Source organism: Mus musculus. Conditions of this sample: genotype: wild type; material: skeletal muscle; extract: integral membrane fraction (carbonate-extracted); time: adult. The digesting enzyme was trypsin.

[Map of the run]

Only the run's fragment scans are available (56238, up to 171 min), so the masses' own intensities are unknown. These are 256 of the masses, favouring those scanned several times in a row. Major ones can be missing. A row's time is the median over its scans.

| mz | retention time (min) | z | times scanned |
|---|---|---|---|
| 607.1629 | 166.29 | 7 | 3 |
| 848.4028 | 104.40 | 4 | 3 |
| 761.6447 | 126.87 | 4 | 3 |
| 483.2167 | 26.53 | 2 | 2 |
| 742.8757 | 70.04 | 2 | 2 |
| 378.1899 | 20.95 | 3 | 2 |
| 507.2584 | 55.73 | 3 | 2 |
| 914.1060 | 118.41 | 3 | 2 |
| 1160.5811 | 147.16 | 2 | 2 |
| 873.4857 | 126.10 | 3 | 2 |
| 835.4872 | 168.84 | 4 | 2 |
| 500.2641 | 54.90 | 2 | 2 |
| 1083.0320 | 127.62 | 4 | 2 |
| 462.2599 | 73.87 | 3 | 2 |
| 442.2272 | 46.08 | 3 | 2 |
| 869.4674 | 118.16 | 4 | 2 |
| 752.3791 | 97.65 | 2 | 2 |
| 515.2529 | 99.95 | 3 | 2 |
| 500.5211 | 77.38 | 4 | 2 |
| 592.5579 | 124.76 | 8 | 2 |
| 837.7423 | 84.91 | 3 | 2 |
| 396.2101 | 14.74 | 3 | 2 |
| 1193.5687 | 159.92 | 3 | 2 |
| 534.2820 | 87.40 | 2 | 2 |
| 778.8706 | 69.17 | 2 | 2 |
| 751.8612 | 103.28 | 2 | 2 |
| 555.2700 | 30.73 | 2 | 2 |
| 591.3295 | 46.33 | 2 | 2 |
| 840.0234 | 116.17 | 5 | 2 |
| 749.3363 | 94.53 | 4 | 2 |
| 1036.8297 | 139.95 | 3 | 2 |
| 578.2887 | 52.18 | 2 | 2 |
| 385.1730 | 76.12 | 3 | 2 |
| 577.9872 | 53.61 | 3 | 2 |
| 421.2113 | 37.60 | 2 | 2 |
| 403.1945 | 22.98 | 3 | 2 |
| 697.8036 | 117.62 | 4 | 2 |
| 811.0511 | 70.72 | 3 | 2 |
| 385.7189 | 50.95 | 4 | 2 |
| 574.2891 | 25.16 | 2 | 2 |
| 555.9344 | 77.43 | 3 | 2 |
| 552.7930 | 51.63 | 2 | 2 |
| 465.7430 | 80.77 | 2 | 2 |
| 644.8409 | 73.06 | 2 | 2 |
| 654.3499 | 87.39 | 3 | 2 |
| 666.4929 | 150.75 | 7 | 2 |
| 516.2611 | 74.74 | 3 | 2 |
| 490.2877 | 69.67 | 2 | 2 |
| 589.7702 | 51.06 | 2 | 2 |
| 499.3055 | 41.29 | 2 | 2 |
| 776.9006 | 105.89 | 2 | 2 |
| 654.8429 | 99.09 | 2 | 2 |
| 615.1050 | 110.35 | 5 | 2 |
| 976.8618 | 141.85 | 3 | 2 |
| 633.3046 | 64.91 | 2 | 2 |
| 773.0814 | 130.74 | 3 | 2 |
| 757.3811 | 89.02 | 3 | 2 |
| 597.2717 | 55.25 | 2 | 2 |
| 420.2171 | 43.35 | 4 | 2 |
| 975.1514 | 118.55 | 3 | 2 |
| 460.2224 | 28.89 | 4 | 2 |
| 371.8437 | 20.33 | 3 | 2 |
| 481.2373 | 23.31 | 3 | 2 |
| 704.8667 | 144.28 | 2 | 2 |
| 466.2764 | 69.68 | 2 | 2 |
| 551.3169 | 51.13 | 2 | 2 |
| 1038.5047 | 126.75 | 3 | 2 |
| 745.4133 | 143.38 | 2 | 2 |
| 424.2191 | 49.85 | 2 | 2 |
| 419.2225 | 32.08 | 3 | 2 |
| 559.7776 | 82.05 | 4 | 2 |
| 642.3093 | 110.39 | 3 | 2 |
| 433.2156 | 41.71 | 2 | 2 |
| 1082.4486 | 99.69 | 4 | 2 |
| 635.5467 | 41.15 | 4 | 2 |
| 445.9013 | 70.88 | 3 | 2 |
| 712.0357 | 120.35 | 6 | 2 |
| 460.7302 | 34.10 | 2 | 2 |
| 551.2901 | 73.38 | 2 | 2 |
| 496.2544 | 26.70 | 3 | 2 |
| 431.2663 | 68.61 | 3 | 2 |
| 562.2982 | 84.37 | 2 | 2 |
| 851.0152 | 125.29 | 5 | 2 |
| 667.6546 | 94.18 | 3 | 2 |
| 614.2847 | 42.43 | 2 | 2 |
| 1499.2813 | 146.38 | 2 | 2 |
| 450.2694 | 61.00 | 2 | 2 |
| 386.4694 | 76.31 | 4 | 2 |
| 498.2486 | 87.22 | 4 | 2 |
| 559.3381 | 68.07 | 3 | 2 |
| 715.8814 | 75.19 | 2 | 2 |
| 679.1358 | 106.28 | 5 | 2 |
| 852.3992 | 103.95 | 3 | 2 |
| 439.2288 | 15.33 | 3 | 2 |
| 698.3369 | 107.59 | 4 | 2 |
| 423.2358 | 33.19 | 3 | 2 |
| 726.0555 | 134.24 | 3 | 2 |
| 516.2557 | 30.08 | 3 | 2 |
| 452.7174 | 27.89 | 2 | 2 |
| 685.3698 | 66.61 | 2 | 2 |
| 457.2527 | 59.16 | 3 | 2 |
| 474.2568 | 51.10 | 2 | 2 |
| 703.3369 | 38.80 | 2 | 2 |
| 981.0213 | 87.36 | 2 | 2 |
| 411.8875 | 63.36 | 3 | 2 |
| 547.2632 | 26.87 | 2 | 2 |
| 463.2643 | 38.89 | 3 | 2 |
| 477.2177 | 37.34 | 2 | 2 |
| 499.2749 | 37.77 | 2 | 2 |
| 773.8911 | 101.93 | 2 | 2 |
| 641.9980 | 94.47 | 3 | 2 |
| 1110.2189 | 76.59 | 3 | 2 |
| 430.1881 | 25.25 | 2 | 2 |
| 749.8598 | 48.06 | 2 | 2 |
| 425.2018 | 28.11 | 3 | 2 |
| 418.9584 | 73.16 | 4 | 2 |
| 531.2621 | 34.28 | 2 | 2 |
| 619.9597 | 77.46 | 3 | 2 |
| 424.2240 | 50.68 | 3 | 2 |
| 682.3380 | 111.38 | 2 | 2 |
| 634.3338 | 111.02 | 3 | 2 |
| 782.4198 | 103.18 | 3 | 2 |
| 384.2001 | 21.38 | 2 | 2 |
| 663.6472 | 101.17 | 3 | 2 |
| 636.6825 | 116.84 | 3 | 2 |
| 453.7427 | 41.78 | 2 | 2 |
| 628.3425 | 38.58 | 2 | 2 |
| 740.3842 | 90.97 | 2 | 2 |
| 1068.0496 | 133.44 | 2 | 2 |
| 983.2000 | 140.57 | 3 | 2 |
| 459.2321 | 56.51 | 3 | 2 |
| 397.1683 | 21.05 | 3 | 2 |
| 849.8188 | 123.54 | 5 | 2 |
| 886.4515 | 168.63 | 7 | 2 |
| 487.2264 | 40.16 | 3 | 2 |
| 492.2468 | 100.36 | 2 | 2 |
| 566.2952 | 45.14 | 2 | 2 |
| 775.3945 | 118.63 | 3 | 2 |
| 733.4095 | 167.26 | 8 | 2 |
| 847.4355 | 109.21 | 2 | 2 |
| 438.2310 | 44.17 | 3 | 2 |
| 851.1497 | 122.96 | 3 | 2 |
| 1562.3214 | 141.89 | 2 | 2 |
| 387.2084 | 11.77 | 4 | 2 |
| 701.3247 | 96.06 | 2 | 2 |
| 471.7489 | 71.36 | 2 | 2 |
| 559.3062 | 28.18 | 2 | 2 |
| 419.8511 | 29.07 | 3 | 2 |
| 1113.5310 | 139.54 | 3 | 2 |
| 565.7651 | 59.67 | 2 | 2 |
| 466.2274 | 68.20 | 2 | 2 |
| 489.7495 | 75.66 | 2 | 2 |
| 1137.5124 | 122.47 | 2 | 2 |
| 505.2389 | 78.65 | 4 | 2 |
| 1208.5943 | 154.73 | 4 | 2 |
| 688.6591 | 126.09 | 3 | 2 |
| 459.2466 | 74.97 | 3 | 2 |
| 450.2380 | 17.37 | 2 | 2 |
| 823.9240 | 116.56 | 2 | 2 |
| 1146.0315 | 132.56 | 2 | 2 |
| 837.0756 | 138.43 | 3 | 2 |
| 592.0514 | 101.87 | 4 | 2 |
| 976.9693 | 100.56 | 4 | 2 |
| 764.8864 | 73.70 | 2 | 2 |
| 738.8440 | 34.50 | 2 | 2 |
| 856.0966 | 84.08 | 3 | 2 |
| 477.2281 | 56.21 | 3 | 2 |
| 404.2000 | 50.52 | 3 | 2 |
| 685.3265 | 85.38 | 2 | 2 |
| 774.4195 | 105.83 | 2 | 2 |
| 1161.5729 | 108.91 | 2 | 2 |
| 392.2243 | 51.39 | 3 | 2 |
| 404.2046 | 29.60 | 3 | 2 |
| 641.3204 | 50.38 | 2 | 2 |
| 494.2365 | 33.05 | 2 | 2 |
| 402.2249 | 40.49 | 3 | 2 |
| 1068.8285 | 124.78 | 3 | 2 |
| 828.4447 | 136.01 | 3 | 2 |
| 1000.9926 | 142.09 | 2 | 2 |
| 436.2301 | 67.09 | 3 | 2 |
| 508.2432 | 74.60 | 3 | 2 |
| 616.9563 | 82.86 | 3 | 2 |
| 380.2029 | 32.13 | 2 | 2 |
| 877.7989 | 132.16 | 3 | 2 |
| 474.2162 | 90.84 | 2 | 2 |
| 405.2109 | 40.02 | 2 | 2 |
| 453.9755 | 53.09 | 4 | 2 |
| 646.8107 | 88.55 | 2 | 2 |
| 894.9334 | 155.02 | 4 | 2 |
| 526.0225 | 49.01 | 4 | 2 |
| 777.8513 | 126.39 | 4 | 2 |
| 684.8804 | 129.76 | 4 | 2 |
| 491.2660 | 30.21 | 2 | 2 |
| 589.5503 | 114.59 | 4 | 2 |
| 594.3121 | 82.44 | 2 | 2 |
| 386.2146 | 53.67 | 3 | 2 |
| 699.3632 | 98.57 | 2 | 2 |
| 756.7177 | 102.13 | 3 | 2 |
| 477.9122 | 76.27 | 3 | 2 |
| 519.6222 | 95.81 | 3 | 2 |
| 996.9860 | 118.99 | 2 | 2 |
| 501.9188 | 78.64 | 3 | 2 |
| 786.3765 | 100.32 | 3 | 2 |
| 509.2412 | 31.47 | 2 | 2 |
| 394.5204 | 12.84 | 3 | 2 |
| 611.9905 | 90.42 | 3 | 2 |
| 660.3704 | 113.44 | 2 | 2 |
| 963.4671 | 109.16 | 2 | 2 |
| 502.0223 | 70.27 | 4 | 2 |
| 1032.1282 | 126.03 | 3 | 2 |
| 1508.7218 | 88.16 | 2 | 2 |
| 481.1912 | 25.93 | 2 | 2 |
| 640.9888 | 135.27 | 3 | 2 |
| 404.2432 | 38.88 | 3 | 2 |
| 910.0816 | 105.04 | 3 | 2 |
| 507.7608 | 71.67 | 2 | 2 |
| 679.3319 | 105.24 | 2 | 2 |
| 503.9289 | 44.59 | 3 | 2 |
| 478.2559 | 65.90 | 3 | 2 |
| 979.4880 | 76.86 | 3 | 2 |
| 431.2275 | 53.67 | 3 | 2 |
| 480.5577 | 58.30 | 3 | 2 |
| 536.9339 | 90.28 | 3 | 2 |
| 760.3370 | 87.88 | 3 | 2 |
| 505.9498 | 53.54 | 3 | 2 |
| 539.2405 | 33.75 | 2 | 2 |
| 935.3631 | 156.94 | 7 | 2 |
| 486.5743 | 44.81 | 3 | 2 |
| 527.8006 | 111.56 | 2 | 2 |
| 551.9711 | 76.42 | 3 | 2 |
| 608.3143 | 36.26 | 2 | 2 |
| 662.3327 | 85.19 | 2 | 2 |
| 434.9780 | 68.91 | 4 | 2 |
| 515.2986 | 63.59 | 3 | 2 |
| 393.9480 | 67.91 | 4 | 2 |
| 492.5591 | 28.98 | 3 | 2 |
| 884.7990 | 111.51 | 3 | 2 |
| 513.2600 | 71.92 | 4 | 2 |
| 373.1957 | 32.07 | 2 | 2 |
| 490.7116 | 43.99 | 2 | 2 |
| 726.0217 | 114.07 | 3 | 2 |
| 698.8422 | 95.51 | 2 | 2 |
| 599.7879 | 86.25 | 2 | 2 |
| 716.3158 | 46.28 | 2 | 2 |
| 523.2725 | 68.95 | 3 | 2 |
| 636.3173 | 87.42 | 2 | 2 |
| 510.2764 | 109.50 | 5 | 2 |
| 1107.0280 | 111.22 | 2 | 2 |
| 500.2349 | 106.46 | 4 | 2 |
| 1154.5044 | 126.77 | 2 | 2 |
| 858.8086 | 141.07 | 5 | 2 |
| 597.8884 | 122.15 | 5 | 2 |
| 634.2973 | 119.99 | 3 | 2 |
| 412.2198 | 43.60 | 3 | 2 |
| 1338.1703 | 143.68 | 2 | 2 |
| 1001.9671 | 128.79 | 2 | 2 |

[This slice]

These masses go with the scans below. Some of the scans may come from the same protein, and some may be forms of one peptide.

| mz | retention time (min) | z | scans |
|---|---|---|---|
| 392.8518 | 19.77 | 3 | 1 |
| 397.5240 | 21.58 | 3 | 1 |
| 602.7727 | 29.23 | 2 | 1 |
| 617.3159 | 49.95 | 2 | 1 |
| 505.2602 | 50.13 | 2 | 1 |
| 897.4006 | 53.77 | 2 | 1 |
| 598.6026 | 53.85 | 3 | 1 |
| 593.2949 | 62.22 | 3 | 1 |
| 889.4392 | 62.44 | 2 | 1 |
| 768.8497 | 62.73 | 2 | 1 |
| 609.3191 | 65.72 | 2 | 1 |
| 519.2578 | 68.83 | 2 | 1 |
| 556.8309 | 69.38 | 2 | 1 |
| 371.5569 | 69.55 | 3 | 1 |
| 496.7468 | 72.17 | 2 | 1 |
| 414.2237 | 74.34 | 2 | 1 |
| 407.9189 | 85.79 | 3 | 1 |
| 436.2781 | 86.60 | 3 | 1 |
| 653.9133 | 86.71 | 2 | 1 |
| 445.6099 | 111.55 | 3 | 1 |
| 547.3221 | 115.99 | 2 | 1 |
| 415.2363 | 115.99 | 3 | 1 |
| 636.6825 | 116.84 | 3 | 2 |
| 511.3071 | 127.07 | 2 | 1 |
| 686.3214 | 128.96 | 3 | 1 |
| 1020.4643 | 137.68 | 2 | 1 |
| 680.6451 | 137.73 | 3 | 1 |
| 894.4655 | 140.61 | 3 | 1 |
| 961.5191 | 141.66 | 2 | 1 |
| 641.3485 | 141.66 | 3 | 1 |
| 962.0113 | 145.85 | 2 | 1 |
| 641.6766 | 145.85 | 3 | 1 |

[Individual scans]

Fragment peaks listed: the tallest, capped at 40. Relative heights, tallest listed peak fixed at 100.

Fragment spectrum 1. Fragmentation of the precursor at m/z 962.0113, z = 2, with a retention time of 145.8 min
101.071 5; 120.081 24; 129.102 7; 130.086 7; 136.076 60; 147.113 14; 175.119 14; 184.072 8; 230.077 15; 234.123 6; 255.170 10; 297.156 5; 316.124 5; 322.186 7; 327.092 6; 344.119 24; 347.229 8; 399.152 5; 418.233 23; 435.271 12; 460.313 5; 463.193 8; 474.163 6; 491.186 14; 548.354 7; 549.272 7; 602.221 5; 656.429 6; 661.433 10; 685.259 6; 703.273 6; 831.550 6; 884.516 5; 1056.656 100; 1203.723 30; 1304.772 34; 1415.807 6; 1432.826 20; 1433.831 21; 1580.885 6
Assignment: NN[Deamidated]NFQTFPQAVLLLFR
Conf.: high, 90%
Also possible: N[Deamidated]NNFQTFPQAVLLLFR (very low, 5%)
Fragment annotation for the first candidate:
175.119,y1
322.186,y2
435.271,y3
548.354,y4
661.433,y5
831.550,y7
1056.656,y9
1203.723,y10
1304.772,y11
1432.826,y12
230.077,b2
344.119,b3
491.186,b4
1415.807,y12-NH3
327.092,b3-NH3
474.163,b4-NH3
602.221,b5-NH3
703.273,b6-NH3
316.124,a3
463.193,a4
297.156,int. PQA
101.071,imm(Q)
120.081,imm(F)
1433.831,y12 13C

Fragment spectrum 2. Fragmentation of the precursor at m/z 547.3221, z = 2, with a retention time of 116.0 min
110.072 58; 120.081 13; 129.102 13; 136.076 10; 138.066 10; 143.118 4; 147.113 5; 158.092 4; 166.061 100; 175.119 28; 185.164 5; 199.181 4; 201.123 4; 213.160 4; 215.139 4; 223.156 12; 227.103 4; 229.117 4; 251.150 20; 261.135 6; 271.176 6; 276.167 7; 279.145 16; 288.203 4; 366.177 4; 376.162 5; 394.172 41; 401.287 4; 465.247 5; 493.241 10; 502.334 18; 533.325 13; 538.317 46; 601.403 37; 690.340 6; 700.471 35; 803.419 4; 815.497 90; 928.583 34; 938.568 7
Assignment: [Formyl]-HLDVVTLLR
Conf.: high, 90%
Fragment annotation:
175.119,y1
288.203,y2
401.287,y3
502.334,y4
601.403,y5
700.471,y6
815.497,y7
928.583,y8
166.061,b1
279.145,b2
394.172,b3
493.241,b4
158.092,y1-NH3
271.176,y2-NH3
261.135,b2-H2O
376.162,b3-H2O
138.066,a1
251.150,a2
366.177,a3
465.247,a4
538.317,p-H2O^2+
201.123,int. VT
215.139,int. TL
229.117,int. LD
110.072,imm(H)

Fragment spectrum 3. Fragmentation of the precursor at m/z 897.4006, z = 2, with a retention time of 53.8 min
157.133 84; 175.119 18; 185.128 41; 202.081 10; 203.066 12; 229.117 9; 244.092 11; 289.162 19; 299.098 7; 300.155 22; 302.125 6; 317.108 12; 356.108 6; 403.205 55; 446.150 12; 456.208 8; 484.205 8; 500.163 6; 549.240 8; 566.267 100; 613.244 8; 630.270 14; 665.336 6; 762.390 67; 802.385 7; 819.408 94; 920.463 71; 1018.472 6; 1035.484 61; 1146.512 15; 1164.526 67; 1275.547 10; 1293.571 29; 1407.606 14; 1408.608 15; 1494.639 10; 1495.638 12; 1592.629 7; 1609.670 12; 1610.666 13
Assignment: AIDSNEEDTGPVYNNR
Conf.: very high, 99%
Fragment annotation:
175.119,y1
289.162,y2
403.205,y3
566.267,y4
665.336,y5
762.390,y6
819.408,y7
920.463,y8
1035.484,y9
1164.526,y10
1293.571,y11
1407.606,y12
1494.639,y13
1609.670,y14
185.128,b2
300.155,b3
630.270,b6
549.240,y4-NH3
802.385,y7-NH3
1146.512,y10-H2O
1275.547,y11-H2O
1592.629,y14-NH3
484.205,b5-NH3
613.244,b6-NH3
157.133,a2
202.081,int. SN
203.066,int. DS
229.117,int. ID
244.092,int. NE
299.098,int. DSN-H2O
317.108,int. DSN
446.150,int. DSNE
1408.608,y12 13C
1495.638,y13 13C
1610.666,y14 13C

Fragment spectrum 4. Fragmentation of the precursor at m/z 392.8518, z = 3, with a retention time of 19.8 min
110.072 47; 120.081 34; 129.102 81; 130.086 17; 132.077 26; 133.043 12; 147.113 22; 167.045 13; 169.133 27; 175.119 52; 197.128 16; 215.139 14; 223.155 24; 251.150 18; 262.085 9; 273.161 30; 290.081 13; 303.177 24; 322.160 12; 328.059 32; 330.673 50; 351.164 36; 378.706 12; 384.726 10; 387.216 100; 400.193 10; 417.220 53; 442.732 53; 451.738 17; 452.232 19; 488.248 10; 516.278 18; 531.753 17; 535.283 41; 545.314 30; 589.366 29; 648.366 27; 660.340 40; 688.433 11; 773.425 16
Assignment: NC[Carbamidomethyl]ELDKNQR
Conf.: very high, 99%
Fragment annotation:
175.119,y1
303.177,y2
417.220,y3
545.314,y4
273.161,y4^2+
660.340,y5
330.673,y5^2+
773.425,y6
387.216,y6^2+
451.738,y7^2+
531.753,y8^2+
400.193,y3-NH3
322.160,y5-NH3^2+
378.706,y6-NH3^2+
442.732,y7-H2O^2+
262.085,int. C[Carbamidomethyl]E-CO
290.081,int. C[Carbamidomethyl]E
133.043,imm(C(cam))

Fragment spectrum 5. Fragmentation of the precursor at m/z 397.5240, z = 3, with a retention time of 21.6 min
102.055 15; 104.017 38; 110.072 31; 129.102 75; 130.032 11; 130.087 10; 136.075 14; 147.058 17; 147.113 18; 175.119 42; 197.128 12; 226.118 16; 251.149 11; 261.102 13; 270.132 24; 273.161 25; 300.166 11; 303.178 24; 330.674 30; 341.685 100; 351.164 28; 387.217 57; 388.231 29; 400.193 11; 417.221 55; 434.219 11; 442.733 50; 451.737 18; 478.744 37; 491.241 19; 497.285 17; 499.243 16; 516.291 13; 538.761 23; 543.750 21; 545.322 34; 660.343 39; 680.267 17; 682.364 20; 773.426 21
Relative to scan 4, this peptide measures about 14.02 Da heavier. Recurring here: scan 4's y2, y3, y4^2+, y5, y5^2+, y6, y6^2+ and y7^2+. Moved by the same mass, divided by the ion's charge: scan 4's y8^2+ to 538.761.
Assignment: NC[Propionamide]ELDKNQR
Conf.: high, 90%
Fragment annotation:
175.119,y1
303.178,y2
417.221,y3
273.161,y4^2+
660.343,y5
330.674,y5^2+
773.426,y6
387.217,y6^2+
451.737,y7^2+
538.761,y8^2+
400.193,y3-NH3
442.733,y7-H2O^2+
261.102,a2
102.055,imm(E)

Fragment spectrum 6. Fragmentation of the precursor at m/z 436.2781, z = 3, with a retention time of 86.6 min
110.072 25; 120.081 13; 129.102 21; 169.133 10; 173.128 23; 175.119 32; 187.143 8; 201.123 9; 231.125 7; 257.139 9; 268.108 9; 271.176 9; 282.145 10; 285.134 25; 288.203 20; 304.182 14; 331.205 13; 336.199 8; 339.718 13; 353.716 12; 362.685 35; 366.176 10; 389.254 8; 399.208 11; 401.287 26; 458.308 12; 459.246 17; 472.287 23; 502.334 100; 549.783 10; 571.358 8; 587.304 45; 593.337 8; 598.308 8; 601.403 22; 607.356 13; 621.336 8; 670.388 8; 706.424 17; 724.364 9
Against scan 2, this peptide measures about 213.18 Da heavier. Recurring here: that scan's y1, y2, y3, y4 and y5. Moved by the same mass: that scan's b3 to 607.356 (b5 here), b4 to 706.424 (b6 here).
Assignment: IKHLDVVTLLR
Conf.: very high, 99%
Fragment annotation:
175.119,y1
288.203,y2
401.287,y3
502.334,y4
601.403,y5
607.356,b5
304.182,b5^2+
706.424,b6
353.716,b6^2+
271.176,y2-NH3
173.128,int. VT-CO
201.123,int. VT
366.176,int. HLD
110.072,imm(H)

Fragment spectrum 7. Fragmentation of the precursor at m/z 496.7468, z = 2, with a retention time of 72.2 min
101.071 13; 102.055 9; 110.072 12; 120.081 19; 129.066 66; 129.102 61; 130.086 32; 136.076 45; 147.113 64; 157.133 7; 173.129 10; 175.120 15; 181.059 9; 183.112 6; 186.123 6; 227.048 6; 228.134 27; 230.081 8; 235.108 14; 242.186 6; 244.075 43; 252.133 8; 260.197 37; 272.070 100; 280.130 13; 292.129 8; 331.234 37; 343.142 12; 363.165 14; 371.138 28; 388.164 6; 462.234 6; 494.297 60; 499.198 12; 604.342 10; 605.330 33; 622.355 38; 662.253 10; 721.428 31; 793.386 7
Assignment: [Gln->pyro-Glu]-QC[Carbamidomethyl]VQYALK
Conf.: very high, 99%
Fragment annotation:
147.113,y1
260.197,y2
331.234,y3
494.297,y4
622.355,y5
721.428,y6
272.070,b2
371.138,b3
499.198,b4
129.102,y1-H2O
130.086,y1-NH3
242.186,y2-H2O
605.330,y5-NH3
244.075,a2
343.142,a3
228.134,int. VQ
235.108,int. YA
292.129,int. QY
363.165,int. QYA
388.164,int. C[Carbamidomethyl]VQ
462.234,int. VQYA
101.071,imm(Q)
136.076,imm(Y)

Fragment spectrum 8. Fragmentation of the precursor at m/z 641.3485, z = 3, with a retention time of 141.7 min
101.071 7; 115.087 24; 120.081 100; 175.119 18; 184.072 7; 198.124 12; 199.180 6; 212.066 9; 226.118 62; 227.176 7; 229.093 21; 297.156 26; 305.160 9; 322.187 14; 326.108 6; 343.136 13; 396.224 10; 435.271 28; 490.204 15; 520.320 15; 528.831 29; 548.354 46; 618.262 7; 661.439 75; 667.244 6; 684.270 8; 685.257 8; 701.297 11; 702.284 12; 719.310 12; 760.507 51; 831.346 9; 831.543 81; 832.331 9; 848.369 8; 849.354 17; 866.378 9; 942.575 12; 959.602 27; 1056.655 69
Against scan 1, the neutral mass is about 0.98 Da lighter. Recurring here: that scan's y1, y2, y3, y4, y5, y7 and y9. Moved by the same mass: that scan's b2 to 229.093, b3 to 343.136, b4 to 490.204.
Assignment: NNNFQTFPQAVLLLFR
Conf.: very high, 99%
Fragment annotation:
175.119,y1
322.187,y2
435.271,y3
548.354,y4
661.439,y5
760.507,y6
831.543,y7
959.602,y8
1056.655,y9
528.831,y9^2+
229.093,b2
343.136,b3
490.204,b4
618.262,b5
719.310,b6
866.378,b7
305.160,y2-NH3
942.575,y8-NH3
520.320,y9-NH3^2+
212.066,b2-NH3
326.108,b3-NH3
701.297,b6-H2O
702.284,b6-NH3
848.369,b7-H2O
849.354,b7-NH3
198.124,int. PQ-CO
199.180,int. LL-CO
226.118,int. PQ
227.176,int. LL
297.156,int. PQA
396.224,int. PQAV
101.071,imm(Q)
120.081,imm(F)

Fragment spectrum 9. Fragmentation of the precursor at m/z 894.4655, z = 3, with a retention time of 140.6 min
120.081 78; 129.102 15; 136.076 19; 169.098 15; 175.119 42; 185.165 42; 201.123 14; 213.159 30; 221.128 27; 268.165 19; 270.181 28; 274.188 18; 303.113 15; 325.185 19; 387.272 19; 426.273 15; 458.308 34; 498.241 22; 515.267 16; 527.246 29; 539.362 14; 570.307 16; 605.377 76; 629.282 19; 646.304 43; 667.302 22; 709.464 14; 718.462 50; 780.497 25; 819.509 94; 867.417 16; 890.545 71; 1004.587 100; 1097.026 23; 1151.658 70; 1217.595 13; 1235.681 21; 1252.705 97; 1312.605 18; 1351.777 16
Assignment: LVGMNMPLNSDGTVTFNATLFALVR
Conf.: very high, 99%
Fragment annotation:
175.119,y1
274.188,y2
387.272,y3
458.308,y4
605.377,y5
718.462,y6
819.509,y7
890.545,y8
1004.587,y9
1151.658,y10
1252.705,y11
1351.777,y12
213.159,b2
270.181,b3
515.267,b5
646.304,b6
1235.681,y11-NH3
498.241,b5-NH3
629.282,b6-NH3
1312.605,b13-H2O
185.165,a2
201.123,int. TV
303.113,int. GMN
325.185,int. PLN
527.246,int. PLNSD
120.081,imm(F)

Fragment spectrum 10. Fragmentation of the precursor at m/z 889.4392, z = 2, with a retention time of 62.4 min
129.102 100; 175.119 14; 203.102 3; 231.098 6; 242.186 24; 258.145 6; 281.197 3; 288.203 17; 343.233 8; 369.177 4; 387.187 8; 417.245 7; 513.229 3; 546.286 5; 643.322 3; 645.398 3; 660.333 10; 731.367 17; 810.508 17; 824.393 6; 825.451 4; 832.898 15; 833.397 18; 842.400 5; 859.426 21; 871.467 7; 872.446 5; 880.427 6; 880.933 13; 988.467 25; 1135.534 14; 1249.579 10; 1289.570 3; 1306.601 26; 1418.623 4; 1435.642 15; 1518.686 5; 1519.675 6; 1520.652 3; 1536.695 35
Assignment: IKTEGNFEQANEELR
Conf.: very high, 99%
Fragment annotation:
175.119,y1
288.203,y2
417.245,y3
546.286,y4
660.333,y5
731.367,y6
859.426,y7
988.467,y8
1135.534,y9
1249.579,y10
1306.601,y11
1435.642,y12
1536.695,y13
832.898,y14^2+
242.186,b2
343.233,b3
842.400,y7-NH3
1289.570,y11-NH3
1418.623,y12-NH3
1518.686,y13-H2O
1519.675,y13-NH3
880.427,p-H2O^2+
880.933,p-NH3^2+
203.102,int. TE-CO
231.098,int. TE
833.397,y14^2+ 13C

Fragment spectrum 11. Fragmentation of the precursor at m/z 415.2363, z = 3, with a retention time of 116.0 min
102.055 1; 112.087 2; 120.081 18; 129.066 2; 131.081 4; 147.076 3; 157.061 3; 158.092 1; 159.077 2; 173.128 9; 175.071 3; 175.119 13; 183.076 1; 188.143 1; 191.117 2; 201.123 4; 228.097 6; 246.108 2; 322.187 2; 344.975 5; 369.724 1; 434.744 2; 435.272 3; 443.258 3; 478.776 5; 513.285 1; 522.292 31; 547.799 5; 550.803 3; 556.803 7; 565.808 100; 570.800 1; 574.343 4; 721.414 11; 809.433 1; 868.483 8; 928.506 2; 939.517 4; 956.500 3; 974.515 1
Assignment: ISSAFFRLFR
Conf.: very high, 99%
Fragment annotation:
175.119,y1
322.187,y2
435.272,y3
369.724,y5^2+
443.258,y6^2+
478.776,y7^2+
522.292,y8^2+
565.808,y9^2+
201.123,b2
809.433,b7
158.092,y1-NH3
574.343,y4-NH3
721.414,y5-NH3
868.483,y6-NH3
434.744,y6-NH3^2+
939.517,y7-NH3
513.285,y8-H2O^2+
556.803,y9-H2O^2+
173.128,a2
131.081,int. SA-CO
147.076,int. SS-CO
157.061,int. SS-H2O
159.077,int. SA
175.071,int. SS
228.097,int. SSA-H2O
246.108,int. SSA
112.087,imm(R-NH3)
120.081,imm(F)

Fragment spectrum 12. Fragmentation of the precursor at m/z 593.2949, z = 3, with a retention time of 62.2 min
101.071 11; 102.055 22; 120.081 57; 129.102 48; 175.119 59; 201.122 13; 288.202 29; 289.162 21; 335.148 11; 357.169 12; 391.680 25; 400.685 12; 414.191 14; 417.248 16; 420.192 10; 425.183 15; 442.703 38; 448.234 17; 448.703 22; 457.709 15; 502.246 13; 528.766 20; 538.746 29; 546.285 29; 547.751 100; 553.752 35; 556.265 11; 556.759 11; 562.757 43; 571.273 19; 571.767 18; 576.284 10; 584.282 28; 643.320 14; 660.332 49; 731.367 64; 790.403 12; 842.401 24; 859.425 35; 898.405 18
The same neutral mass as scan 10, in a different charge state and at about the same time. Recurring here: scan 10's y1, y2, y3, y4, y5, y6 and y7.
Assignment: IKTEGNFEQANEELR
Conf.: very high, 98%
Fragment annotation:
175.119,y1
288.202,y2
417.248,y3
546.285,y4
660.332,y5
731.367,y6
859.425,y7
790.403,b7
842.401,y7-NH3
101.071,imm(Q)
102.055,imm(E)
120.081,imm(F)

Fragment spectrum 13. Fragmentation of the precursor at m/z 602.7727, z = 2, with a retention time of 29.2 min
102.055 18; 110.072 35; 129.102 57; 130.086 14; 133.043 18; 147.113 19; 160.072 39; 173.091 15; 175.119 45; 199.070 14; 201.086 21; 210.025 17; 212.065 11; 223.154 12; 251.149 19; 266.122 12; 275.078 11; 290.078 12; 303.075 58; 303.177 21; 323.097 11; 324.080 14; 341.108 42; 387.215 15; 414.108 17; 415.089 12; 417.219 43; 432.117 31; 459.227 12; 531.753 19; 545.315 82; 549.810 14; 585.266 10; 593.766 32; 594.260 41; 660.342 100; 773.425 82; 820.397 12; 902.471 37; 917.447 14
Relative to scan 4, this peptide measures about 28.00 Da heavier. The peaks in common include that scan's y1, y2, y3, y4, y5, y6, y6^2+ and y8^2+.
Assignment: [Formyl]-NC[Carbamidomethyl]ELDKNQR
Conf.: high, 85%
Fragment annotation:
175.119,y1
303.177,y2
417.219,y3
545.315,y4
660.342,y5
773.425,y6
387.215,y6^2+
902.471,y7
531.753,y8^2+
303.075,b2
432.117,b3
414.108,b3-H2O
415.089,b3-NH3
275.078,a2
593.766,p-H2O^2+
594.260,p-NH3^2+
290.078,int. C[Carbamidomethyl]E
102.055,imm(E)
133.043,imm(C(cam))

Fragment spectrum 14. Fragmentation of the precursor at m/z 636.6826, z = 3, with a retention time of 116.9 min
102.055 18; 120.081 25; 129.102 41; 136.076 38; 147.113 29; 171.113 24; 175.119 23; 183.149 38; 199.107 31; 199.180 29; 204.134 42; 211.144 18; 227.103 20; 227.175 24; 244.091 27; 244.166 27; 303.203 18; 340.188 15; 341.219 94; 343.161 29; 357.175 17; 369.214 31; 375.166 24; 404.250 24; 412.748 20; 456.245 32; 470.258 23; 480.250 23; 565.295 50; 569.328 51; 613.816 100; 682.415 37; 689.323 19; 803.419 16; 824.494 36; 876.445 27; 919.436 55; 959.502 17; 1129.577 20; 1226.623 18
Assignment: LLDQVIPPIGDDEVTVGK
Conf.: very high, 99%
Fragment annotation:
147.113,y1
204.134,y2
303.203,y3
404.250,y4
919.436,y9
1129.577,y11
565.295,y11^2+
1226.623,y12
613.816,y12^2+
227.175,b2
470.258,b4
569.328,b5
682.415,b6
129.102,y1-H2O
199.180,a2
171.113,int. IG
183.149,int. IP-CO
211.144,int. IP
244.091,int. DQ
341.219,int. QVI
343.161,int. DQV
357.175,int. LDQ
456.245,int. LDQV
102.055,imm(E)

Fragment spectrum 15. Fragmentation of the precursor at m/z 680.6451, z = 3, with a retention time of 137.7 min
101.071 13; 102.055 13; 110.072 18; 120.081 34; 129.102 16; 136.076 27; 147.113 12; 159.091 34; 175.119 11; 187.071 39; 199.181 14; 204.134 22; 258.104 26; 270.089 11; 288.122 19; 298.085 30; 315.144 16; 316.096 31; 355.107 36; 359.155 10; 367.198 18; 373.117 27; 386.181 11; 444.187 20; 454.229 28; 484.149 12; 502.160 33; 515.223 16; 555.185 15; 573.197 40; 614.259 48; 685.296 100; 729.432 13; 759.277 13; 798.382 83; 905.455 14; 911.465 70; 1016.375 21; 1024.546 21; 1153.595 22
Assignment: C[Pyro-carbamidomethyl]ATGEAWQEILLAC[Carbamidomethyl]SYGK
Conf.: moderate, 70%
Fragment annotation:
147.113,y1
204.134,y2
367.198,y3
454.229,y4
614.259,y5
685.296,y6
798.382,y7
911.465,y8
1024.546,y9
1153.595,y10
316.096,b3
373.117,b4
502.160,b5
573.197,b6
759.277,b7
1016.375,b9
129.102,y1-H2O
298.085,b3-H2O
355.107,b4-H2O
484.149,b5-H2O
555.185,b6-H2O
187.071,int. GE
315.144,int. WQ
359.155,int. ATGE
386.181,int. AWQ
444.187,int. WQE
515.223,int. EAWQ
101.071,imm(Q)
102.055,imm(E)
136.076,imm(Y)
159.091,imm(W)

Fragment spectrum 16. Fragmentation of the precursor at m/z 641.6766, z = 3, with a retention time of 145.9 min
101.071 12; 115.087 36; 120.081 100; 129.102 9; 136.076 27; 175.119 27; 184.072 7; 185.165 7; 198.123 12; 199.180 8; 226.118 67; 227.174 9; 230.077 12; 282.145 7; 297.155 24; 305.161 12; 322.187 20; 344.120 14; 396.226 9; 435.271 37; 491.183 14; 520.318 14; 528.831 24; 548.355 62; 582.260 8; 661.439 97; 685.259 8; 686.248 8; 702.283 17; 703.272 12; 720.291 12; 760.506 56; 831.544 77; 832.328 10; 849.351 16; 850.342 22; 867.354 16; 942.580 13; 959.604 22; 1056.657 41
Same neutral mass as scan 1, at another charge and at about the same time. The peaks in common include scan 1's b4, y1, y2, y3, y4, y5, y7 and y9.
Assignment: NN[Deamidated]NFQTFPQAVLLLFR
Conf.: low, 55%
Also possible: N[Deamidated]NNFQTFPQAVLLLFR (low, 40%)
Fragment annotation for the first candidate:
175.119,y1
322.187,y2
435.271,y3
548.355,y4
661.439,y5
760.506,y6
831.544,y7
959.604,y8
1056.657,y9
528.831,y9^2+
230.077,b2
344.120,b3
491.183,b4
720.291,b6
867.354,b7
305.161,y2-NH3
942.580,y8-NH3
520.318,y9-NH3^2+
702.283,b6-H2O
703.272,b6-NH3
849.351,b7-H2O
850.342,b7-NH3
198.123,int. PQ-CO
199.180,int. LL-CO
226.118,int. PQ
227.174,int. LL
297.155,int. PQA
396.226,int. PQAV
101.071,imm(Q)
120.081,imm(F)

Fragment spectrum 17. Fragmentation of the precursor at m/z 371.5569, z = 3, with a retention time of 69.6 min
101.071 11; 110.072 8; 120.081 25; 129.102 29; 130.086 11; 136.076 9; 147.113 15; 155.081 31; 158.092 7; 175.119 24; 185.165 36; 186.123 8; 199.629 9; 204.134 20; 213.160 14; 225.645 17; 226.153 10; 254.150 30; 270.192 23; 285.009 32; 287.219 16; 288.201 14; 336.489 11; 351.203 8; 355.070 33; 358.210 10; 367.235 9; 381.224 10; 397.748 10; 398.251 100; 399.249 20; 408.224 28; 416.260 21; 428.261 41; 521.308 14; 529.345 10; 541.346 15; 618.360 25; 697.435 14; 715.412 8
Assignment: RIQPPLGFGK
Conf.: very high, 99%
Fragment annotation:
147.113,y1
204.134,y2
351.203,y3
408.224,y4
521.308,y5
618.360,y6
715.412,y7
358.210,y7^2+
270.192,b2
398.251,b3
199.629,b3^2+
129.102,y1-H2O
130.086,y1-NH3
186.123,y2-H2O
381.224,b3-NH3
101.071,imm(Q)
120.081,imm(F)

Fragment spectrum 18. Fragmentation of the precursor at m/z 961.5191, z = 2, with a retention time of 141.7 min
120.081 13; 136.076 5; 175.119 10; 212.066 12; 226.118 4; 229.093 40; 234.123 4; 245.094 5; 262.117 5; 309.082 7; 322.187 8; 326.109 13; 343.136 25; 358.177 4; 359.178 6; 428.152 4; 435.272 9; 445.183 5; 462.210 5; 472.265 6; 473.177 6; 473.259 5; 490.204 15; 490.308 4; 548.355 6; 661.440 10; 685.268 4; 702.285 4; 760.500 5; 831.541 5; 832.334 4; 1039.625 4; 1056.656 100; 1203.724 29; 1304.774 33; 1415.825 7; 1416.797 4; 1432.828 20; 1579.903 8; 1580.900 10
The same neutral mass as scan 8, in a different charge state and at about the same time. Recurring here: scan 8's b4, y1, y2, y3, y4, y5, y7 and y9.
Assignment: NNNFQTFPQAVLLLFR
Conf.: very high, 99%
Fragment annotation:
175.119,y1
322.187,y2
435.272,y3
548.355,y4
661.440,y5
831.541,y7
1056.656,y9
1203.724,y10
1304.774,y11
1432.828,y12
1579.903,y13
229.093,b2
343.136,b3
490.204,b4
1039.625,y9-NH3
212.066,b2-NH3
326.109,b3-NH3
473.177,b4-NH3
702.285,b6-NH3
462.210,a4
226.118,int. PQ
234.123,int. NF-CO
262.117,int. NF
120.081,imm(F)
1580.900,y13 13C

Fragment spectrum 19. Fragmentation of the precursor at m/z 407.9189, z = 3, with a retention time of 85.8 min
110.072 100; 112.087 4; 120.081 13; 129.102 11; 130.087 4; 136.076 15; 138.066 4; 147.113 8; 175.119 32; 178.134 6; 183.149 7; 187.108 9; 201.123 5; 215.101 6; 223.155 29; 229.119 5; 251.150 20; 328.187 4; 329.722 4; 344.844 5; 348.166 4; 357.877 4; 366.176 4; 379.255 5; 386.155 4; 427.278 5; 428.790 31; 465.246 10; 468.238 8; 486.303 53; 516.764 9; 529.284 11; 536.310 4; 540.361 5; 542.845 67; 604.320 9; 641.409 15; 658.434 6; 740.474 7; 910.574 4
Assignment: HLDVVTLLRR
Conf.: very high, 99%
Fragment annotation:
175.119,y1
658.434,y5
329.722,y5^2+
379.255,y6^2+
428.790,y7^2+
486.303,y8^2+
542.845,y9^2+
251.150,b2
366.176,b3
465.246,b4
427.278,y3-NH3
540.361,y4-NH3
641.409,y5-NH3
740.474,y6-NH3
348.166,b3-H2O
223.155,a2
187.108,int. DV-CO
201.123,int. VT
215.101,int. DV
229.119,int. LD
328.187,int. LDV
110.072,imm(H)
112.087,imm(R-NH3)

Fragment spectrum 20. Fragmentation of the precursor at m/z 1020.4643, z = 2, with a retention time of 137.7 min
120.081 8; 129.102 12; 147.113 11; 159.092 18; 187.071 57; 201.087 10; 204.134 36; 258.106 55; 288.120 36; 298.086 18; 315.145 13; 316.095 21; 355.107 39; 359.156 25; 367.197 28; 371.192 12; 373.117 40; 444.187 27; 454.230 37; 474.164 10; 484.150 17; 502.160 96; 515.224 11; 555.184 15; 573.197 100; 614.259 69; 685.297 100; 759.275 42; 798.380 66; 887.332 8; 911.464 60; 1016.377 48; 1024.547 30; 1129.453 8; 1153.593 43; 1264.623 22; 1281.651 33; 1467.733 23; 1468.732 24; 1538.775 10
Assignment: C[Pyro-carbamidomethyl]ATGEAWQEILLAC[Carbamidomethyl]SYGK
Conf.: moderate, 70%
Fragment annotation:
147.113,y1
204.134,y2
367.197,y3
454.230,y4
614.259,y5
685.297,y6
798.380,y7
911.464,y8
1024.547,y9
1153.593,y10
1281.651,y11
1467.733,y12
1538.775,y13
316.095,b3
373.117,b4
502.160,b5
573.197,b6
759.275,b7
887.332,b8
1016.377,b9
1129.453,b10
129.102,y1-H2O
1264.623,y11-NH3
298.086,b3-H2O
355.107,b4-H2O
484.150,b5-H2O
555.184,b6-H2O
474.164,a5
187.071,int. GE
201.087,int. EA
258.106,int. QE
288.120,int. TGE
315.145,int. WQ
359.156,int. ATGE
371.192,int. QEI
444.187,int. WQE
515.224,int. EAWQ
159.092,imm(W)
1468.732,y12 13C

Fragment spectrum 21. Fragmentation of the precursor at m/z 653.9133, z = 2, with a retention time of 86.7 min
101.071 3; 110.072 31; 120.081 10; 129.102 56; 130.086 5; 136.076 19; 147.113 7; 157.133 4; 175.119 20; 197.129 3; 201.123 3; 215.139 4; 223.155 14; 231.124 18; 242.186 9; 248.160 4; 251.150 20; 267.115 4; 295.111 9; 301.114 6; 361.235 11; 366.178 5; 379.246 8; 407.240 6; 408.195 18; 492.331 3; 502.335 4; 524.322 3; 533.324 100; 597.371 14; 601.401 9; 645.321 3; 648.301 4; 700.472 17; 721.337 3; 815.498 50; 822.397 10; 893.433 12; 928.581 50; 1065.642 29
The same neutral mass as scan 6, at another charge and at about the same time. The peaks in common include scan 6's y1, y4 and y5.
Assignment: IKHLDVVTLLR
Conf.: very high, 99%
Fragment annotation:
175.119,y1
502.335,y4
601.401,y5
700.472,y6
815.498,y7
928.581,y8
1065.642,y9
533.324,y9^2+
597.371,y10^2+
242.186,b2
379.246,b3
492.331,b4
524.322,y9-H2O^2+
361.235,b3-H2O
197.129,int. TL-H2O
201.123,int. VT
215.139,int. TL
223.155,int. HL-CO
251.150,int. HL
366.178,int. HLD
110.072,imm(H)

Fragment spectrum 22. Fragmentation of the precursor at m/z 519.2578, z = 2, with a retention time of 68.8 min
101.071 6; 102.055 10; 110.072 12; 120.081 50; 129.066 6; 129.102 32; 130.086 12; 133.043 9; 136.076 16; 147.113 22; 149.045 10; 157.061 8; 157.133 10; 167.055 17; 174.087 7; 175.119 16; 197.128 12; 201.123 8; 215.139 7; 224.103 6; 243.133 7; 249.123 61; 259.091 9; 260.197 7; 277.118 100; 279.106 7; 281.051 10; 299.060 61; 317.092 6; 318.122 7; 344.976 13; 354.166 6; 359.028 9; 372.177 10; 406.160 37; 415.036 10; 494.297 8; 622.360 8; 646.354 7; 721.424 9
Against scan 7, the neutral mass is about 45.02 Da heavier. Shared peaks include that scan's y1, y2, y4, y5 and y6. Shifted by that mass: that scan's b2 to 317.092.
Assignment: [Formyl]-QC[Carbamidomethyl]VQYALK
Conf.: moderate, 75%
Fragment annotation:
147.113,y1
260.197,y2
494.297,y4
622.360,y5
721.424,y6
157.061,b1
317.092,b2
129.102,y1-H2O
130.086,y1-NH3
129.066,a1
101.071,imm(Q)
133.043,imm(C(cam))
136.076,imm(Y)

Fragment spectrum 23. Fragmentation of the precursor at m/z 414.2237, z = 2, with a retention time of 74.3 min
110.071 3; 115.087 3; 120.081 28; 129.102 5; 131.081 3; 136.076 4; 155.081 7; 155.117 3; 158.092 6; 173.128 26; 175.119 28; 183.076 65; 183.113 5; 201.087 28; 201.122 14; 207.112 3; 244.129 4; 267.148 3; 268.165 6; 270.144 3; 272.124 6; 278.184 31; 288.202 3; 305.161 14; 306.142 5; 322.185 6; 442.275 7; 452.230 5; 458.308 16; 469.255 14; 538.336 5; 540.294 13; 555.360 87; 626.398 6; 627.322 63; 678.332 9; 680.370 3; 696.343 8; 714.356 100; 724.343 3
Relative to scan 11, the neutral mass is about 416.25 Da lighter. Recurring here: that scan's b2, y1 and y2.
Assignment: ISSAFFR
Conf.: very high, 99%
Fragment annotation:
175.119,y1
322.185,y2
469.255,y3
540.294,y4
627.322,y5
714.356,y6
201.122,b2
158.092,y1-NH3
305.161,y2-NH3
452.230,y3-NH3
696.343,y6-H2O
183.113,b2-H2O
270.144,b3-H2O
173.128,a2
306.142,int. SAF
120.081,imm(F)

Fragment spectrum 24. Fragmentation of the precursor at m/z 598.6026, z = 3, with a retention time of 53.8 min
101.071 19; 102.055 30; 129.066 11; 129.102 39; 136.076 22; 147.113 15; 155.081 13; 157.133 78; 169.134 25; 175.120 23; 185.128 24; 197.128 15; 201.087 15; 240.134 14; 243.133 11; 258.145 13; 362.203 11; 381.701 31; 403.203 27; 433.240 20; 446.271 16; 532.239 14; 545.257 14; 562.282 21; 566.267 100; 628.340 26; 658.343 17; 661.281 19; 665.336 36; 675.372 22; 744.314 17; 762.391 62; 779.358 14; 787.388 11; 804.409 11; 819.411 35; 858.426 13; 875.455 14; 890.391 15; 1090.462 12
Same neutral mass as scan 3, in a different charge state and at about the same time. Shared peaks include that scan's b2, y1, y3, y4, y5, y6 and y7.
Assignment: AIDSNEEDTGPVYNNR
Conf.: high, 90%
Fragment annotation:
175.120,y1
403.203,y3
566.267,y4
665.336,y5
762.391,y6
381.701,y6^2+
819.411,y7
185.128,b2
157.133,a2
155.081,int. GP
169.134,int. PV-CO
197.128,int. PV
102.055,imm(E)
136.076,imm(Y)

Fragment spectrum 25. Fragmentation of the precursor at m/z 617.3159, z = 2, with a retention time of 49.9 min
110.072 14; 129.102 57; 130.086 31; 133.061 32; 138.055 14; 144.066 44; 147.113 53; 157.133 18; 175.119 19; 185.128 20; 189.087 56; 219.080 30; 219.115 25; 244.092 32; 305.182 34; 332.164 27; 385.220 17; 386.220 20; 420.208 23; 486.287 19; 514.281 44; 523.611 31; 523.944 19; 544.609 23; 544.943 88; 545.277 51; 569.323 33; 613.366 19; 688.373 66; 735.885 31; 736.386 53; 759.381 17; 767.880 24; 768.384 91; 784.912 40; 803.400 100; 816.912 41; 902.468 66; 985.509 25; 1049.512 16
Assignment: IAM[Oxidation]VDGTQINR
Conf.: very high, 99%
Fragment annotation:
175.119,y1
688.373,y6
803.400,y7
902.468,y8
1049.512,y9
185.128,b2
332.164,b3
385.220,y3-NH3
985.509,y9-CH4SO
768.384,b8-CH4SO
157.133,a2

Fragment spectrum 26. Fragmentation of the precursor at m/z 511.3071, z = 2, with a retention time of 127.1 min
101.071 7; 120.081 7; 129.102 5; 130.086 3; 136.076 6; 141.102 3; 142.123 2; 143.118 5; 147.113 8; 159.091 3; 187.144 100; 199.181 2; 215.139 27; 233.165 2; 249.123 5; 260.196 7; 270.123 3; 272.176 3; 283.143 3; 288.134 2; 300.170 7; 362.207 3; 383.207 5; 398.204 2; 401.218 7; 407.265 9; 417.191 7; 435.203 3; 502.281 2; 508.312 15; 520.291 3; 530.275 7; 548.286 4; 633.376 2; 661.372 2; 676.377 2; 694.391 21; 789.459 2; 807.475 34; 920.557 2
Assignment: TLLWTFIK
Conf.: very high, 99%
Fragment annotation:
147.113,y1
260.196,y2
407.265,y3
508.312,y4
694.391,y5
807.475,y6
920.557,y7
215.139,b2
129.102,y1-H2O
130.086,y1-NH3
676.377,y5-H2O
789.459,y6-H2O
187.144,a2
249.123,int. TF
270.123,int. WT-H2O
272.176,int. LW-CO
288.134,int. WT
300.170,int. LW
362.207,int. TFI
383.207,int. LWT-H2O
401.218,int. LWT
417.191,int. WTF-H2O
435.203,int. WTF
548.286,int. LWTF
120.081,imm(F)
159.091,imm(W)

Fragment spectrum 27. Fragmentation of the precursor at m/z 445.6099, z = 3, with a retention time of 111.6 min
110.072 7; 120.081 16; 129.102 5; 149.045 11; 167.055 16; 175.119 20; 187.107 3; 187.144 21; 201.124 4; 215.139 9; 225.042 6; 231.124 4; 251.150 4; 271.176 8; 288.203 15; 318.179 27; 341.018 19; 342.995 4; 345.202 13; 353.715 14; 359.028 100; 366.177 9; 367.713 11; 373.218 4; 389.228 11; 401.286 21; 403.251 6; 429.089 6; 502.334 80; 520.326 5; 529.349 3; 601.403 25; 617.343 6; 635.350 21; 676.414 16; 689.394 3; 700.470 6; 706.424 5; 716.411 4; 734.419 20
Compared with scan 6, this peptide measures about 28.00 Da heavier. The peaks in common include that scan's y1, y2, y3, y4 and y5. Shifted by that mass, divided by the ion's charge: scan 6's b5 to 635.350, b5^2+ to 318.179, b6 to 734.419, b6^2+ to 367.713.
Assignment: [Formyl]-IKHLDVVTLLR
Conf.: moderate, 70%
Also possible: IK[Formyl]HLDVVTLLR (very low, 15%)
Fragment annotation for the first candidate:
175.119,y1
288.203,y2
401.286,y3
502.334,y4
601.403,y5
700.470,y6
520.326,b4
635.350,b5
318.179,b5^2+
734.419,b6
367.713,b6^2+
271.176,y2-NH3
389.228,b3-H2O
617.343,b5-H2O
716.411,b6-H2O
706.424,a6
187.144,int. TL-CO
201.124,int. VT
215.139,int. TL
251.150,int. HL
366.177,int. HLD
110.072,imm(H)

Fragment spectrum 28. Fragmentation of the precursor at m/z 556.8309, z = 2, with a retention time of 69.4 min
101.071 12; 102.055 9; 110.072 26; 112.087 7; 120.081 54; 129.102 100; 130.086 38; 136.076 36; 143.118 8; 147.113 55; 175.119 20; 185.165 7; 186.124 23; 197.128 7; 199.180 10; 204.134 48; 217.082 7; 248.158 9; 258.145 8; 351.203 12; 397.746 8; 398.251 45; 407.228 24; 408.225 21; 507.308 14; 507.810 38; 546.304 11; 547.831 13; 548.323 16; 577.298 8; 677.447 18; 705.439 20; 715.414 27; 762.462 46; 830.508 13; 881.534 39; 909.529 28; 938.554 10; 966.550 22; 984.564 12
The same neutral mass as scan 17, at another charge and at about the same time. Recurring here: scan 17's b3, y1, y2, y3, y4 and y7.
Assignment: RIQPPLGFGK
Conf.: very high, 99%
Fragment annotation:
147.113,y1
204.134,y2
351.203,y3
408.225,y4
715.414,y7
398.251,b3
705.439,b6
762.462,b7
909.529,b8
966.550,b9
129.102,y1-H2O
130.086,y1-NH3
186.124,y2-H2O
677.447,a6
881.534,a8
938.554,a9
547.831,p-H2O^2+
548.323,p-NH3^2+
101.071,imm(Q)
112.087,imm(R-NH3)
120.081,imm(F)

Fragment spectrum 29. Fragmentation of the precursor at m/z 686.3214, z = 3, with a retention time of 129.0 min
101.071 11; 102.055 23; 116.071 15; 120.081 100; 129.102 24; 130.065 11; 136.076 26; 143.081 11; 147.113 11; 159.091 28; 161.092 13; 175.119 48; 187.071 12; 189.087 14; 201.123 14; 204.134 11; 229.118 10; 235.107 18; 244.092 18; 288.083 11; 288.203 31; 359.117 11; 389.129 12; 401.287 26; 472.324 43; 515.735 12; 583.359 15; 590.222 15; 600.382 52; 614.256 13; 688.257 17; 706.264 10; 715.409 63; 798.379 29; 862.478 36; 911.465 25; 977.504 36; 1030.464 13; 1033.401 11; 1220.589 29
Assignment: C[Carbamidomethyl]ATGEAWQEILLAC[Carbamidomethyl]SYGK
Conf.: high, 90%
Fragment annotation:
147.113,y1
204.134,y2
614.256,y5
798.379,y7
911.465,y8
590.222,b6
1033.401,b9
129.102,y1-H2O
101.071,imm(Q)
102.055,imm(E)
136.076,imm(Y)
159.091,imm(W)
Likely co-fragmented peptide: STNGDTFLGGEDFDQALLR, 3+, precursor 685.99. Ions: y1 175.119, b2 189.087, y2 288.203, y3 401.287, y4 472.324, y5 600.382, y6 715.409, y7 862.478, y8 977.504, y11 1220.589

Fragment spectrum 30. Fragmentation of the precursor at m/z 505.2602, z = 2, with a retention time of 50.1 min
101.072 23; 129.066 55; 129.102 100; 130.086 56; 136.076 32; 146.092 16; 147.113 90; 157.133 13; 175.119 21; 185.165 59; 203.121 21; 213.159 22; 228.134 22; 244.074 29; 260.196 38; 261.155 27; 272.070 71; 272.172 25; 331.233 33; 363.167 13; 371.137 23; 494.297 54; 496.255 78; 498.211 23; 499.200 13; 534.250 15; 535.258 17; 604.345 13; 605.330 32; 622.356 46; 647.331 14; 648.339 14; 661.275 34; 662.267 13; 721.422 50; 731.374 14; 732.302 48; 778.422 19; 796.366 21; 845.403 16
Relative to scan 7, the neutral mass is about 17.03 Da heavier. Shared peaks include scan 7's y1, y2, y3, y4, y5 and y6.
Assignment: QC[Carbamidomethyl]VQYALK
Conf.: very high, 99%
Fragment annotation:
147.113,y1
260.196,y2
331.233,y3
494.297,y4
622.356,y5
721.422,y6
129.102,y1-H2O
130.086,y1-NH3
605.330,y5-NH3
272.070,b2-NH3
371.137,b3-NH3
498.211,b4-H2O
499.200,b4-NH3
661.275,b5-H2O
845.403,b7-H2O
101.072,a1
496.255,p-H2O^2+
228.134,int. VQ
363.167,int. QYA
136.076,imm(Y)

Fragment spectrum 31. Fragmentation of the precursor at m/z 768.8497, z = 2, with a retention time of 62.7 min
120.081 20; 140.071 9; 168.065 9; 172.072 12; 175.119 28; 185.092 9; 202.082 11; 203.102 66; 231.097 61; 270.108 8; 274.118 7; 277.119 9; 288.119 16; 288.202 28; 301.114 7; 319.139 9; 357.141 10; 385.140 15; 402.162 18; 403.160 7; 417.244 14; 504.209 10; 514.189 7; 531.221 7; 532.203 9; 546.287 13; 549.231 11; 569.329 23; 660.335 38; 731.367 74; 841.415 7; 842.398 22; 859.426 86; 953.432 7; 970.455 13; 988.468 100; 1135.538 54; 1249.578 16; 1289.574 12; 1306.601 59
Compared with scan 12, this peptide measures about 241.18 Da lighter. Recurring here: that scan's y1, y2, y3, y4, y5, y6 and y7. Moved by the same mass: that scan's b7 to 549.231 (b5 here).
Assignment: TEGNFEQANEELR
Conf.: very high, 99%
Fragment annotation:
175.119,y1
288.202,y2
417.244,y3
546.287,y4
660.335,y5
731.367,y6
859.426,y7
988.468,y8
1135.538,y9
1249.578,y10
1306.601,y11
231.097,b2
288.119,b3
402.162,b4
549.231,b5
841.415,y7-H2O
842.398,y7-NH3
970.455,y8-H2O
1289.574,y11-NH3
270.108,b3-H2O
531.221,b5-H2O
532.203,b5-NH3
203.102,a2
172.072,int. GN
277.119,int. FE
301.114,int. EGN
319.139,int. GNF
120.081,imm(F)

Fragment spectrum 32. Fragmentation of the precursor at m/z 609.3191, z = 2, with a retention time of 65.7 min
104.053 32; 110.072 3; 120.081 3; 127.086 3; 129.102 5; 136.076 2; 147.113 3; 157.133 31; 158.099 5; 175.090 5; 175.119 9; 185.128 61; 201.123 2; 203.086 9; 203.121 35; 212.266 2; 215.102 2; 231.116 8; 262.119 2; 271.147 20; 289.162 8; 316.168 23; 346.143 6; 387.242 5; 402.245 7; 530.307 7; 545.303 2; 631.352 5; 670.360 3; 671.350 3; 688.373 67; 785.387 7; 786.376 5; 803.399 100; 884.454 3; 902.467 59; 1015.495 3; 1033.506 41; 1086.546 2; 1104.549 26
Compared with scan 25, this peptide measures about 15.99 Da lighter. Recurring here: that scan's b2, y1, y6, y7 and y8. Moved by the same mass: scan 25's b3 to 316.168, y9 to 1033.506.
Assignment: IAMVDGTQINR
Conf.: very high, 99%
Fragment annotation:
175.119,y1
289.162,y2
402.245,y3
530.307,y4
631.352,y5
688.373,y6
803.399,y7
902.467,y8
1033.506,y9
1104.549,y10
185.128,b2
316.168,b3
670.360,y6-H2O
671.350,y6-NH3
785.387,y7-H2O
786.376,y7-NH3
884.454,y8-H2O
1015.495,y9-H2O
157.133,a2
175.090,int. AM-CO
203.086,int. AM
203.121,int. MV-CO
215.102,int. VD
231.116,int. MV
346.143,int. MVD
104.053,imm(M)

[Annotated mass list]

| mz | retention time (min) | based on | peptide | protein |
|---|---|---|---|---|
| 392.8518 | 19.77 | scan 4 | NC[Carbamidomethyl]ELDKNQR | Cacna1s (or a close relative) |
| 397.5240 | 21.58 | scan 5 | NC[Propionamide]ELDKNQR | Cacna1s (or a close relative) |
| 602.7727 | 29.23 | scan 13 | [Formyl]-NC[Carbamidomethyl]ELDKNQR | Cacna1s (or a close relative) |
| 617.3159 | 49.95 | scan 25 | IAM[Oxidation]VDGTQINR | Cacna1s |
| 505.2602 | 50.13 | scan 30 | QC[Carbamidomethyl]VQYALK | Cacna1s |
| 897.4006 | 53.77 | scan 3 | AIDSNEEDTGPVYNNR | Cacna1s |
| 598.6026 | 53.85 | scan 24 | AIDSNEEDTGPVYNNR | Cacna1s |
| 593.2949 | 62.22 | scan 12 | IKTEGNFEQANEELR | Cacna1s |
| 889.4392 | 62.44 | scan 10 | IKTEGNFEQANEELR | Cacna1s |
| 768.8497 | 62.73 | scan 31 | TEGNFEQANEELR | Cacna1s |
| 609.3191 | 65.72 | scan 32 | IAMVDGTQINR | Cacna1s |
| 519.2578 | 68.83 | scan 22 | [Formyl]-QC[Carbamidomethyl]VQYALK (uncertain) | Cacna1s, if the peptide is right |
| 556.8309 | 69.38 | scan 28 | RIQPPLGFGK | Cacna1s (or a close relative) |
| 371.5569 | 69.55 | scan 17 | RIQPPLGFGK | Cacna1s (or a close relative) |
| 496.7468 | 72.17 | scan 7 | [Gln->pyro-Glu]-QC[Carbamidomethyl]VQYALK | Cacna1s |
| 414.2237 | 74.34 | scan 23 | ISSAFFR | Cacna1s |
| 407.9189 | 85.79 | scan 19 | HLDVVTLLRR | Cacna1s (or a close relative) |
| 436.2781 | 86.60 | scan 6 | IKHLDVVTLLR | Cacna1s (or a close relative) |
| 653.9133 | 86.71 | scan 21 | IKHLDVVTLLR | Cacna1s (or a close relative) |
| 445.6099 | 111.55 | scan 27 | [Formyl]-IKHLDVVTLLR (site uncertain) | Cacna1s (or a close relative) |
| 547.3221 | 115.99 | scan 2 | [Formyl]-HLDVVTLLR | Cacna1s (or a close relative) |
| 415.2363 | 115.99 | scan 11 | ISSAFFRLFR | Cacna1s |
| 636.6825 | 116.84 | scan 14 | LLDQVIPPIGDDEVTVGK | Cacna1s |
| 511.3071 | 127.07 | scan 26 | TLLWTFIK | Cacna1s (or a close relative) |
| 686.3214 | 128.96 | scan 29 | C[Carbamidomethyl]ATGEAWQEILLAC[Carbamidomethyl]SYGK | Cacna1s |
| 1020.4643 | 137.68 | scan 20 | C[Pyro-carbamidomethyl]ATGEAWQEILLAC[Carbamidomethyl]SYGK (uncertain) | Cacna1s, if the peptide is right |
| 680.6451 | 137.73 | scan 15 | C[Pyro-carbamidomethyl]ATGEAWQEILLAC[Carbamidomethyl]SYGK (uncertain) | Cacna1s, if the peptide is right |
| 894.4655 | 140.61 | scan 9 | LVGMNMPLNSDGTVTFNATLFALVR | Cacna1s |
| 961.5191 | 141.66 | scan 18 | NNNFQTFPQAVLLLFR | Cacna1s (or a close relative) |
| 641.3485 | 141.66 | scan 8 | NNNFQTFPQAVLLLFR | Cacna1s (or a close relative) |
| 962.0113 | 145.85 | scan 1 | NN[Deamidated]NFQTFPQAVLLLFR (site uncertain) | Cacna1s (or a close relative) |
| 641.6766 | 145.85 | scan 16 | NN[Deamidated]NFQTFPQAVLLLFR (site uncertain) | Cacna1s (or a close relative) |

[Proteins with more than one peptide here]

- Scans 1, 2, 3, 4, 5, 6, 7, 8, 9, 10, 11, 12, 13, 14, 16, 17, 18, 19, 21, 23, 24, 25, 26, 27, 28, 29, 30, 31 and 32: 17 peptides of Voltage-dependent L-type calcium channel subunit alpha-1S (Cacna1s, Q02789). These scans cover residues 1023-1038, 1078-1094, 1230-1239, 1255-1262, 1292-1336, 1417-1437, 1448-1472, 1477-1491 and 1505-1522 of its 1852 residues. 7 of the peptides could also come from a close relative. Scans 15, 20 and 22 may belong here too.